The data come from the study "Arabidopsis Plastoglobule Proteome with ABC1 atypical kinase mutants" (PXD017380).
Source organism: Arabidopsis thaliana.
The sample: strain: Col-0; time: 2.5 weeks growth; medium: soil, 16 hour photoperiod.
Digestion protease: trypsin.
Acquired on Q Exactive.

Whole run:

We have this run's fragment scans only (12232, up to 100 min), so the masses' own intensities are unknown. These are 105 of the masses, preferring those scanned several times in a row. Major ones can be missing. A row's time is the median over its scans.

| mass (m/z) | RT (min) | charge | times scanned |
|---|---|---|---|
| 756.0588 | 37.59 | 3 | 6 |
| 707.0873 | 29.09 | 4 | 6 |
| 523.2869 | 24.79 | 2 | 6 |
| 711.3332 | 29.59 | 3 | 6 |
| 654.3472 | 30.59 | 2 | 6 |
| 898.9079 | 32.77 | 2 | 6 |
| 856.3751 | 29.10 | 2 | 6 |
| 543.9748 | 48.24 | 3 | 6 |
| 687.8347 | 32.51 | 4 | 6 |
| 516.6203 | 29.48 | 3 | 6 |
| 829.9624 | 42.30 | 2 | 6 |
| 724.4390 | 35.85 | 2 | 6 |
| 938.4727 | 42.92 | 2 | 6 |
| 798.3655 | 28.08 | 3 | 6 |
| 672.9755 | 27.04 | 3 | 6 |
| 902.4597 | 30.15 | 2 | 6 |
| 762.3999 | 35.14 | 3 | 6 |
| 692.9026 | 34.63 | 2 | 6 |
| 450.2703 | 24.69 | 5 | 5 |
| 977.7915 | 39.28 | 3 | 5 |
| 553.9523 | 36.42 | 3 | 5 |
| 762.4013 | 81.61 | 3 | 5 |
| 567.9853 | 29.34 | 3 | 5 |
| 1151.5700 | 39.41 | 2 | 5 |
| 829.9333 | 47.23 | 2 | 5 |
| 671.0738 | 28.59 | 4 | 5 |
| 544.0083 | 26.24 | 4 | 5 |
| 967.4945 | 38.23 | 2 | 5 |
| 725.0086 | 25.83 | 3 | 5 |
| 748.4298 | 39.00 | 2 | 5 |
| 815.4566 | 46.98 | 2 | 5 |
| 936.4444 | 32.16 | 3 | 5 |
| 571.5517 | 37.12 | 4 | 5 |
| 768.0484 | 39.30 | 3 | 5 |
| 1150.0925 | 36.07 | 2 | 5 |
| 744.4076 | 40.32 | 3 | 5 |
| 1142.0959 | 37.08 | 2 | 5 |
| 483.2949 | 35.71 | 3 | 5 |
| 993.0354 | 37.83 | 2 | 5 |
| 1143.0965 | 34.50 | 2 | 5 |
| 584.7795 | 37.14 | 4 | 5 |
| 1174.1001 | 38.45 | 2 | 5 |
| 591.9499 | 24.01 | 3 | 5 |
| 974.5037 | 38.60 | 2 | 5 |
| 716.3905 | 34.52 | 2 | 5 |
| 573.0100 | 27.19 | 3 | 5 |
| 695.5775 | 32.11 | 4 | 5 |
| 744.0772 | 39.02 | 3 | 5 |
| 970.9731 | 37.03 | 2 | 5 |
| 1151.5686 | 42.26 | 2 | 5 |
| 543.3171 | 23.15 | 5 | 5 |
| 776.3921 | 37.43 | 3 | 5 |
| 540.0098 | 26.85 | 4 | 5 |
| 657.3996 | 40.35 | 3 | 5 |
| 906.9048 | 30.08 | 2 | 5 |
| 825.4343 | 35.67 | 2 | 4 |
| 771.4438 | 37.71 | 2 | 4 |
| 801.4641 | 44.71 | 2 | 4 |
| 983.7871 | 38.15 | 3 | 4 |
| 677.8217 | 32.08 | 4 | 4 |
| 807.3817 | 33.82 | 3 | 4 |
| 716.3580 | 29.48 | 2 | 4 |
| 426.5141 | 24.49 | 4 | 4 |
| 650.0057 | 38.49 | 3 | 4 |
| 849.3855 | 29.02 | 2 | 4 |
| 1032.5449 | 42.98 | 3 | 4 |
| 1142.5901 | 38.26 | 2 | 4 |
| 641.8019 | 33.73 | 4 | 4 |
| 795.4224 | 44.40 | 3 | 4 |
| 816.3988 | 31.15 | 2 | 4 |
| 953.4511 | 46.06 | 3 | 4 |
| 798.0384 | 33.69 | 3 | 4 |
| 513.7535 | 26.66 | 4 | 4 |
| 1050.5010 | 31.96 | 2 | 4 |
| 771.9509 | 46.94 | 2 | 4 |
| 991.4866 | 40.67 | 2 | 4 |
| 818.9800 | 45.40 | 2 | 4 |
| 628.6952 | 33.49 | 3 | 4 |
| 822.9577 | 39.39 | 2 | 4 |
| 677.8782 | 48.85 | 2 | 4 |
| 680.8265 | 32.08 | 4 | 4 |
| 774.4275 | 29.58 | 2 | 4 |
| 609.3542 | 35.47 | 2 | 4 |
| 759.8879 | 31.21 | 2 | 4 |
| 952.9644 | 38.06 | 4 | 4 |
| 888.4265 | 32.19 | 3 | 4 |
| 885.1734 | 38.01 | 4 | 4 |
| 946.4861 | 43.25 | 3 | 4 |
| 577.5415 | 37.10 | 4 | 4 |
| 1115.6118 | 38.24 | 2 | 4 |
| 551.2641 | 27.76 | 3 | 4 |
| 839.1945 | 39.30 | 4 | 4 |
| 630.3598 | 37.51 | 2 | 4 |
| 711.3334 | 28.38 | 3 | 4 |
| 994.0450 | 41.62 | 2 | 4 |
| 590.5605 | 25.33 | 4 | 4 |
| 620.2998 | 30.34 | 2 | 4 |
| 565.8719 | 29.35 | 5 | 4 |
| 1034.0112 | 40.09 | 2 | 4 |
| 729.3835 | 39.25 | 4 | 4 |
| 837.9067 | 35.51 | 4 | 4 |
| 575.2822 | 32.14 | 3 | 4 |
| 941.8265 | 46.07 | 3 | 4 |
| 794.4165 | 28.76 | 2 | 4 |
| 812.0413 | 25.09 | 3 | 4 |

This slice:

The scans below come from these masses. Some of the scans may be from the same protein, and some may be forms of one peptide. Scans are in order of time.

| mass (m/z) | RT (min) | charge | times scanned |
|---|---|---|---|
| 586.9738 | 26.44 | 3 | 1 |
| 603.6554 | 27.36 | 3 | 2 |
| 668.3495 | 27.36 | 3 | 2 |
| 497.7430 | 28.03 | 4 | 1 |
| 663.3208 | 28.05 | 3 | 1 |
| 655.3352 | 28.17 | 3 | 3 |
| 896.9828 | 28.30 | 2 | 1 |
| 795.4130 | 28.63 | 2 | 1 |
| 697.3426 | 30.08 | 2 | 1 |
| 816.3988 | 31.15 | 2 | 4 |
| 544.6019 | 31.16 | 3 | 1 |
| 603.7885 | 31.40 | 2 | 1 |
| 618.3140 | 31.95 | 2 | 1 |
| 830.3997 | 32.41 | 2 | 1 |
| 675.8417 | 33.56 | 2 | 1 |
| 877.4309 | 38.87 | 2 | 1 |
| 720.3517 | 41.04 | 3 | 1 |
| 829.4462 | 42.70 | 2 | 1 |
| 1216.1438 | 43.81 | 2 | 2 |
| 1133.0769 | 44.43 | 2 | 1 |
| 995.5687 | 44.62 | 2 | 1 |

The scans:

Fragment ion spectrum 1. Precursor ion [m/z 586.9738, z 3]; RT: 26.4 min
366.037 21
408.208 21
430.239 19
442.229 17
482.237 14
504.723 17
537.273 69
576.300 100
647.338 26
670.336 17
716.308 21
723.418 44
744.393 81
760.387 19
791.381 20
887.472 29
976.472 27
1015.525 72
Annotated peaks:
408.21 y4
576.30 y6 +PA
647.34 y7 +A
744.39 y8 +P
723.42 b7
1015.53 b9 +YE
Proposed peptide: LDGRPLAYEPAPASSSK (90%)

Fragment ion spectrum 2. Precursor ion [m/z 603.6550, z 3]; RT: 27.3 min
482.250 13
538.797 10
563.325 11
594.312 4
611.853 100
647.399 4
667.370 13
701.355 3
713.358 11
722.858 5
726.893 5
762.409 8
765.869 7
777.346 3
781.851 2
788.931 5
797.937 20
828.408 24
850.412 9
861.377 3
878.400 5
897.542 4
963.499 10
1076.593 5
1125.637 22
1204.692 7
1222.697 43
Annotated peaks:
647.40 y5
897.54 y7 +HL
1125.64 y9 +PM
563.33 y9++
1222.70 y10 +P
611.85 y10++
726.89 y12++ +TE
762.41 y13++ +A
797.94 y14++ +A
667.37 y11-H2O++
788.93 y14-H2O++
713.36 int PPMHLH
Proposed peptide: DVAATEPPMHLHHLLK (90%)

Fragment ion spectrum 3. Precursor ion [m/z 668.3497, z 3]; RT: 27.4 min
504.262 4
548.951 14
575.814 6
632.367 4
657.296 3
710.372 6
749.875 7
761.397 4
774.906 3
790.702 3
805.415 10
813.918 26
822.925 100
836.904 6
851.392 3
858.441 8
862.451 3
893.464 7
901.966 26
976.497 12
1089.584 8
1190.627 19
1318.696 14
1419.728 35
Annotated peaks:
504.26 y4
632.37 y5 +K
761.40 y6 +E
862.45 y7 +T
976.50 y8 +N
1089.58 y9 +I
1190.63 y10 +T
1318.70 y11 +Q
1419.73 y12 +T
710.37 y12++
822.93 y14++ +PQ
858.44 y15++ +A
901.97 y16++ +S
813.92 y14-H2O++
893.46 y16-NH3++
Proposed peptide: SISAPQTQTINTEKLEDK (99%)

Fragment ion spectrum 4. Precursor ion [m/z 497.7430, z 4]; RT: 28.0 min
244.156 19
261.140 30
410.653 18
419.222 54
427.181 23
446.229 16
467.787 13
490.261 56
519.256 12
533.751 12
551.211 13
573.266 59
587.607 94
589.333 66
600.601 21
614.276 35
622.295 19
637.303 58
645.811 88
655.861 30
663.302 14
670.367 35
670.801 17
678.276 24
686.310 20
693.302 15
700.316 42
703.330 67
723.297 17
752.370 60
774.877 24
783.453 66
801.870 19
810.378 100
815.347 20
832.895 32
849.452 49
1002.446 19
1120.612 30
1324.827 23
Annotated peaks:
419.22 y4
490.26 y5 +A
589.33 y6 +V
849.45 y8 +PY
774.88 y14++
587.61 y16+++ +PD
678.28 b6
1002.45 b9 +PQV
700.32 b12++ +HPY
Proposed peptide: INPDVDPQVHPYVATGNK with an aluminium ion in place of three protons (+23.958 Da); the site is not settled (40%) or none of these (60%)

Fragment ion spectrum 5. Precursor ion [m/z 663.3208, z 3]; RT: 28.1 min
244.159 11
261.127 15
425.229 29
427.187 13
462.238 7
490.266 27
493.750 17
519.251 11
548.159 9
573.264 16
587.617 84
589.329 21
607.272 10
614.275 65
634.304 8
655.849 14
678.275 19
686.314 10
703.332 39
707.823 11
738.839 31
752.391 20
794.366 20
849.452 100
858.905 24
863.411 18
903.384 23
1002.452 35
Annotated peaks:
490.27 y5
589.33 y6 +V
752.39 y7 +Y
849.45 y8 +P
425.23 y8++
655.85 y12++
587.62 y16+++
678.28 b6
903.38 b8 +PQ
1002.45 b9 +V
Proposed peptide: INPDVDPQVHPYVATGNK with an aluminium ion in place of three protons (+23.958 Da) (unlocalised) (40%) or none of these (60%)

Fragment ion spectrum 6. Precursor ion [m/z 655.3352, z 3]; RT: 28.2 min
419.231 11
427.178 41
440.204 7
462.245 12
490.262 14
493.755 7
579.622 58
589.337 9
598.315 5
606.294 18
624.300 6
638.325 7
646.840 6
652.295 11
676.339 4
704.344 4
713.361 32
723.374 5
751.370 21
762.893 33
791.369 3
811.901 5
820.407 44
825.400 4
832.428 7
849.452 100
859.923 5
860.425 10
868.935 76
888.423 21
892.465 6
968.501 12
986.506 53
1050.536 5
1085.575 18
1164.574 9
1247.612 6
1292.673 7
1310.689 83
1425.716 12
Annotated peaks:
419.23 y4
490.26 y5 +A
589.34 y6 +V
849.45 y8 +PY
986.51 y9 +H
493.76 y9++
1085.58 y10 +V
1310.69 y12 +PQ
1425.72 y13 +D
713.36 y13++
762.89 y14++ +V
820.41 y15++ +D
868.94 y16++ +P
579.62 y16+++
751.37 b7
832.43 y8-NH3
968.50 y9-H2O
598.32 y11-H2O++
1292.67 y12-H2O
646.84 y12-H2O++
811.90 y15-NH3++
859.92 y16-H2O++
860.43 y16-NH3++
462.25 int PQVH
652.30 int PDVDPQ
Proposed peptide: INPDVDPQVHPYVATGNK (99%)

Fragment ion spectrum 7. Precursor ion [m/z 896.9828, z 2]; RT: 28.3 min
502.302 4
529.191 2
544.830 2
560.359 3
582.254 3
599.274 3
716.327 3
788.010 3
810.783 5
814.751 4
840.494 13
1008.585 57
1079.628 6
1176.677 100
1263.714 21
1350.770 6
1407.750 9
Annotated peaks:
502.30 y4
840.49 y8
1008.59 y10 +PA
1079.63 y11 +A
1176.68 y12 +P
1263.71 y13 +S
1407.75 y15 +GS
599.27 b7-H2O
Proposed peptide: VATNGSSPAPAPAAVVVER (90%)

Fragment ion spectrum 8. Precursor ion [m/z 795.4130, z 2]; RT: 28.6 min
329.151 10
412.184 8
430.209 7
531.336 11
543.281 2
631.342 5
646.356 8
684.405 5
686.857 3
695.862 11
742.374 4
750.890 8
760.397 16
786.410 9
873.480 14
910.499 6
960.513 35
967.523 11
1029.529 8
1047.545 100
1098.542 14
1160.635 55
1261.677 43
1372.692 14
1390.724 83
Annotated peaks:
646.36 y5
760.40 y6 +N
873.48 y7 +L
960.51 y8 +S
1047.55 y9 +S
1160.64 y10 +L
1261.68 y11 +T
631.34 y11++
1390.72 y12 +E
695.86 y12++
329.15 b3 +AQE
543.28 b5 +TL
1029.53 y9-H2O
686.86 y12-H2O++
750.89 y13-H2O++
412.18 b4-H2O
786.41 prec-H2O++
Proposed peptide: AQETLSSLNDLKDR (99%)

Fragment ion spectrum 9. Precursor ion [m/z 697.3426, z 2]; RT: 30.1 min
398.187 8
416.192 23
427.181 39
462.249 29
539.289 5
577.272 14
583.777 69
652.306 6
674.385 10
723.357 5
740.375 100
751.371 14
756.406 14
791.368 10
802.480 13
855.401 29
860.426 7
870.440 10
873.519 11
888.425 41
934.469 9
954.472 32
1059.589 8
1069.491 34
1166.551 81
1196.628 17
Against scan 6, the neutral mass is about 570.31 Da lighter. Shared peaks include scan 6's b7. Shifted by that mass, divided by the ion's charge: scan 6's y9 to 416.19 (y3 here), y12 to 740.38 (y6 here), y13 to 855.40 (y7 here), y16++ to 583.78 (y10++ here).
Annotated peaks:
416.19 y3 +HPY
740.38 y6 +PQV
855.40 y7 +D
954.47 y8 +V
1069.49 y9 +D
1166.55 y10 +P
583.78 y10++
539.29 b5
751.37 b7 +DP
398.19 y3-H2O
723.36 y6-NH3
427.18 int PDVD
462.25 int PQVH
Proposed peptide: INPDVDPQVHPY (99%)

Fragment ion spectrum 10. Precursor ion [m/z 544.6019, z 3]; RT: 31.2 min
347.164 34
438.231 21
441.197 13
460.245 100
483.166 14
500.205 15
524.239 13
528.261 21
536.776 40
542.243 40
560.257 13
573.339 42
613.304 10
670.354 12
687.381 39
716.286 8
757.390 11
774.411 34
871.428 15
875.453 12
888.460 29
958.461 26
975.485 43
Annotated peaks:
347.16 y3 +DGR
460.25 y4 +L
573.34 y5 +I
687.38 y6 +N
774.41 y7 +S
888.46 y8 +N
975.49 y9 +S
536.78 y10++ +P
560.26 b5
670.35 y6-NH3
757.39 y7-NH3
871.43 y8-NH3
958.46 y9-NH3
528.26 y10-NH3++
441.20 b4-H2O
542.24 b5-H2O
Proposed peptide: ESELTPSNSNILDGR (99%)

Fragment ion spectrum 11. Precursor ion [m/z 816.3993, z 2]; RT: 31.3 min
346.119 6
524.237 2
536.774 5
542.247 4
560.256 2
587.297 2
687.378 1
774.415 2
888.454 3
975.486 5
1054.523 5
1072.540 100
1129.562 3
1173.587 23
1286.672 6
Same neutral mass as scan 10, in a different charge state and at about the same time. Recurring here: scan 10's b5, y6, y7, y8, y9 and y10++.
Annotated peaks:
687.38 y6
774.42 y7 +S
888.45 y8 +N
975.49 y9 +S
1072.54 y10 +P
536.77 y10++
1173.59 y11 +T
587.30 y11++
1286.67 y12 +L
560.26 b5
1054.52 y10-H2O
542.25 b5-H2O
Proposed peptide: ESELTPSNSNILDGR (99%)

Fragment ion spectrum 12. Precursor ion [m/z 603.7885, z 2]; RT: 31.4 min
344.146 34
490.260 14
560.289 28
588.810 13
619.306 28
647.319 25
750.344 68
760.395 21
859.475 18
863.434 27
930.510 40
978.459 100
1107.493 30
Annotated peaks:
490.26 y4
619.31 y5 +E
750.34 y6 +M
863.43 y7 +I
978.46 y8 +D
1107.49 y9 +E
344.15 b3 +VED
Proposed peptide: VEDIMESVER (99%)

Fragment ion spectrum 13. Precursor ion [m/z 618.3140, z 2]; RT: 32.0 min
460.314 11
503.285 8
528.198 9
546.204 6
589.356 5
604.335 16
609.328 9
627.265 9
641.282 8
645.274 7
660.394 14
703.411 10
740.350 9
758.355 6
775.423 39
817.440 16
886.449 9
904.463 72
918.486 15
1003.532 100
Annotated peaks:
460.31 y4
589.36 y5 +E
660.39 y6 +A
775.42 y7 +D
904.46 y8 +E
1003.53 y9 +V
886.45 y8-H2O
Proposed peptide: TMVEDAETIVK (99%)
Likely also present: GIFTNVTSPTAK/2 at m/z 618.34, with y5 503.29, y6 604.34, y8 817.44, y9 918.49

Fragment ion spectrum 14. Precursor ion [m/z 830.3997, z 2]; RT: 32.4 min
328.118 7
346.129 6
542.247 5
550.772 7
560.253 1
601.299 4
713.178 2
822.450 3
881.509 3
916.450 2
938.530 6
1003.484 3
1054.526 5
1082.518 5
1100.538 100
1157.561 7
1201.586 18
Annotated peaks:
916.45 y8
1003.48 y9 +S
1100.54 y10 +P
550.77 y10++
1201.59 y11 +T
601.30 y11++
346.13 b3 +ESE
560.25 b5 +LT
1082.52 y10-H2O
328.12 b3-H2O
542.25 b5-H2O
Proposed peptide: ESELTPSNS(+27.99)NILDGR (35%) or none of these (65%)

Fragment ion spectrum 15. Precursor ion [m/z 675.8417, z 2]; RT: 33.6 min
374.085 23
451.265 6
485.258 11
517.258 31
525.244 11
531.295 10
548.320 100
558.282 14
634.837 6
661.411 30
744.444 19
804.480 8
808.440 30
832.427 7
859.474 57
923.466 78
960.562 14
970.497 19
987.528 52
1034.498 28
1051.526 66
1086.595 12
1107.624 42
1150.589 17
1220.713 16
Annotated peaks:
451.27 y3 +YLR
548.32 y4 +P
661.41 y5 +L
808.44 y6 +M(+15.99)
923.47 y7 +D
1051.53 y8 +Q
1150.59 y9 +V
531.30 y4-NH3
744.44 y6-CH4SO
859.47 y7-CH4SO
987.53 y8-CH4SO
1034.50 y8-NH3
517.26 y8-H2O++
1086.60 y9-CH4SO
Proposed peptide: EAVQDM(+15.99)LPYLR (99%)

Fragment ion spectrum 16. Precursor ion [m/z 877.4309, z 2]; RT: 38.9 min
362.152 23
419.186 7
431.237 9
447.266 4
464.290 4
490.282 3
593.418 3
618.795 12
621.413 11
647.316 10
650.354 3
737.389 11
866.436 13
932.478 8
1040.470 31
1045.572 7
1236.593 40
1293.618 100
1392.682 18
Annotated peaks:
464.29 y4
650.35 y6 +AD
737.39 y7 +S
866.44 y8 +E
1040.47 y9 +C(+71.04)
1236.59 y11 +PV
618.80 y11++
1293.62 y12 +G
647.32 y12++
1392.68 y13 +V
447.27 y4-NH3
Proposed peptide: FDVVGPVC(+71.04)ESADFLGK (90%)

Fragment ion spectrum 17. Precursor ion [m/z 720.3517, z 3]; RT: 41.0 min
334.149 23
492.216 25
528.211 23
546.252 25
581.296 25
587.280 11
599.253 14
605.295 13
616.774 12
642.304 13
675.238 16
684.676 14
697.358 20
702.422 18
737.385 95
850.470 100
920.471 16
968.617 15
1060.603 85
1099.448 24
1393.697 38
Annotated peaks: none made
Proposed peptide: not identified

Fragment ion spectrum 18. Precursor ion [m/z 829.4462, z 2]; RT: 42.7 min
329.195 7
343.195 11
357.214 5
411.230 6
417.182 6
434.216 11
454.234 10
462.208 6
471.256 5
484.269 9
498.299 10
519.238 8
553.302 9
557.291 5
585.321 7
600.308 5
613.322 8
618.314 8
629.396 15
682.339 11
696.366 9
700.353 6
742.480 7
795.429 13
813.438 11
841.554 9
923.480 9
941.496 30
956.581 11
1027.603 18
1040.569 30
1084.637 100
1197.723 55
Annotated peaks:
519.24 y5
618.31 y6 +V
484.27 b5
613.32 b6 +E
700.35 b7 +S
813.44 b8 +I
941.50 b9 +Q
1040.57 b10 +V
600.31 y6-H2O
682.34 b7-H2O
795.43 b8-H2O
923.48 b9-H2O
357.21 int VSGL
Proposed peptide: VGDVIESIQVVSGLEN (90%)

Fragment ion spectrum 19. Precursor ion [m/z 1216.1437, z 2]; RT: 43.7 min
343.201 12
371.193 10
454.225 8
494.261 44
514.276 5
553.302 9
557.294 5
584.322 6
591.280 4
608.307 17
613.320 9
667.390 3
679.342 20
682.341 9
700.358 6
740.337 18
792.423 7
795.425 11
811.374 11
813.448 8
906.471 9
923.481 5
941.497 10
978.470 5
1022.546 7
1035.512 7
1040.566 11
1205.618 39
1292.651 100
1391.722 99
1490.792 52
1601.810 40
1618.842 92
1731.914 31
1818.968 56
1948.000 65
Compared with scan 18, the neutral mass is about 773.39 Da heavier. Shared peaks include that scan's b6, b7, b9 and b10. Shifted by that mass: that scan's y5 to 1292.65 (y12 here), y6 to 1391.72 (y13 here).
Annotated peaks:
494.26 y4
608.31 y5 +N
679.34 y6 +A
792.42 y7 +L
906.47 y8 +N
1035.51 y9 +E
1205.62 y11 +GL
1292.65 y12 +S
1391.72 y13 +V
1490.79 y14 +V
1618.84 y15 +Q
1731.91 y16 +I
1818.97 y17 +S
1948.00 y18 +E
371.19 b4
613.32 b6 +IE
700.36 b7 +S
941.50 b9 +IQ
1040.57 b10 +V
591.28 y5-NH3
1601.81 y15-NH3
682.34 b7-H2O
795.43 b8-H2O
923.48 b9-H2O
1022.55 b10-H2O
343.20 a4
Proposed peptide: VGDVIESIQVVSGLENLANPSYK (99%)

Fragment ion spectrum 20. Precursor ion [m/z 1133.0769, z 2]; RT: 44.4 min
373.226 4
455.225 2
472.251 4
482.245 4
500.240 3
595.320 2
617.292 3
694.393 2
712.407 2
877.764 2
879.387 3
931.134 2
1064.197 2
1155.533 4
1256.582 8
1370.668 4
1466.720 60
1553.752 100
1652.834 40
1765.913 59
Annotated peaks:
373.23 y3 +TPR
617.29 y5 +ED
879.39 y7 +FD
1155.53 y9 +YI
1256.58 y10 +T
1466.72 y12 +PL
1553.75 y13 +S
1652.83 y14 +V
1765.91 y15 +L
500.24 b7
712.41 b9 +LV
482.25 b7-H2O
595.32 b8-H2O
694.39 b9-H2O
472.25 a7
Proposed peptide: AAGGSGVLVSPLTYIFDEDTPR (90%)

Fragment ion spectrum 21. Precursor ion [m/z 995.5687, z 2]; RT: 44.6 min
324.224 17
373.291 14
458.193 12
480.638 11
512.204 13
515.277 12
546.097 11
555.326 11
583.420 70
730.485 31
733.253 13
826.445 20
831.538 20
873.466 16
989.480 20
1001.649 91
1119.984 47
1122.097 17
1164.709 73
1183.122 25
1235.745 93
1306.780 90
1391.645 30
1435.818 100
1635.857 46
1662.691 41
Annotated peaks:
583.42 y5
730.49 y6 +F
831.54 y7 +T
1001.65 y9 +GL
1164.71 y10 +Y
1235.75 y11 +A
1306.78 y12 +A
1435.82 y13 +E
826.45 b8
989.48 b9 +Y
873.47 y16-H2O++
458.19 int QAEE
Proposed peptide: ILQAEEAAYGLTFPLLLK (90%)

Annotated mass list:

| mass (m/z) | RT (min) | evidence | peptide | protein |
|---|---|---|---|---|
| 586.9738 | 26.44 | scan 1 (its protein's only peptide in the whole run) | LDGRPLAYEPAPASSSK | hypothetical protein (A0A5S9WZU6) (rests on one peptide) |
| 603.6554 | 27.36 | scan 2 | DVAATEPPMHLHHLLK | PAB |
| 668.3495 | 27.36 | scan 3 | SISAPQTQTINTEKLEDK | PNSB2 |
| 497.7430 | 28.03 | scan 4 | INPDVDPQVHPYVATGNK plus an aluminium ion in place of three protons (+23.958 Da), site not determined (only a guess) | LYSA1 (or a close relative), if the peptide is right |
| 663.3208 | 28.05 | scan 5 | INPDVDPQVHPYVATGNK + an aluminium ion in place of three protons (+23.958 Da) (site open) (only a guess) | LYSA1 (or a close relative), if the peptide is right |
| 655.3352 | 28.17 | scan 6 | INPDVDPQVHPYVATGNK | LYSA1 (or a close relative) |
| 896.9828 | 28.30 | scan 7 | VATNGSSPAPAPAAVVVER | HISN1A |
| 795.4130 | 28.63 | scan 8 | AQETLSSLNDLKDR | PRFB1 |
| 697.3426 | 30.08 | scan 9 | INPDVDPQVHPY | LYSA1 (or a close relative) |
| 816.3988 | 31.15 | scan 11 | ESELTPSNSNILDGR | CYP38 |
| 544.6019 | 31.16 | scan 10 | ESELTPSNSNILDGR | CYP38 |
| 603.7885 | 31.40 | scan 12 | VEDIMESVER | LYSA1 |
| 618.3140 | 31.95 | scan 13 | TMVEDAETIVK | PRFB1 |
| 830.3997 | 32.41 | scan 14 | ESELTPSNS(+27.99)NILDGR (only a guess) | CYP38, if the peptide is right |
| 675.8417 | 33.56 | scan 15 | EAVQDM(+15.99)LPYLR | COP9 signalosome complex subunit 3 (A0A7G2FEI6) |
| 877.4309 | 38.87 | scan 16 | FDVVGPVC(+71.04)ESADFLGK | LYSA1 (or a close relative) |
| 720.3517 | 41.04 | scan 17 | unknown | - |
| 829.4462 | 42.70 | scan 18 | VGDVIESIQVVSGLEN | CYP38 |
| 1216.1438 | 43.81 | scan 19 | VGDVIESIQVVSGLENLANPSYK | CYP38 |
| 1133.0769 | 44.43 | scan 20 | AAGGSGVLVSPLTYIFDEDTPR | HISN1A |
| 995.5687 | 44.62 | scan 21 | ILQAEEAAYGLTFPLLLK | EMB2768 |

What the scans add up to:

- Scans 6, 9, 12 and 16: 4 peptides of Diaminopimelate decarboxylase 1, chloroplastic (LYSA1, Q949X7). These scans cover residues 82-91, 214-231 and 404-419 of its 484 residues. 3 of the peptides could also come from a close relative. Scans 4 and 5 may belong here too.
- Scans 7 and 20: 2 peptides of ATP phosphoribosyltransferase 1, chloroplastic (HISN1A, Q9S762). These scans cover residues 57-75 and 380-401 of its 411 residues.
- Scans 8 and 13: 2 peptides of Peptide chain release factor PrfB1, chloroplastic (PRFB1, Q9LVY0). These scans cover residues 130-143 and 152-162 of its 456 residues.
- Scans 10, 11, 18 and 19: 3 peptides of Peptidyl-prolyl cis-trans isomerase CYP38, chloroplastic (CYP38, Q9SSA5). These scans cover residues 379-393 and 412-434 of its 437 residues. Scan 14 may belong here too.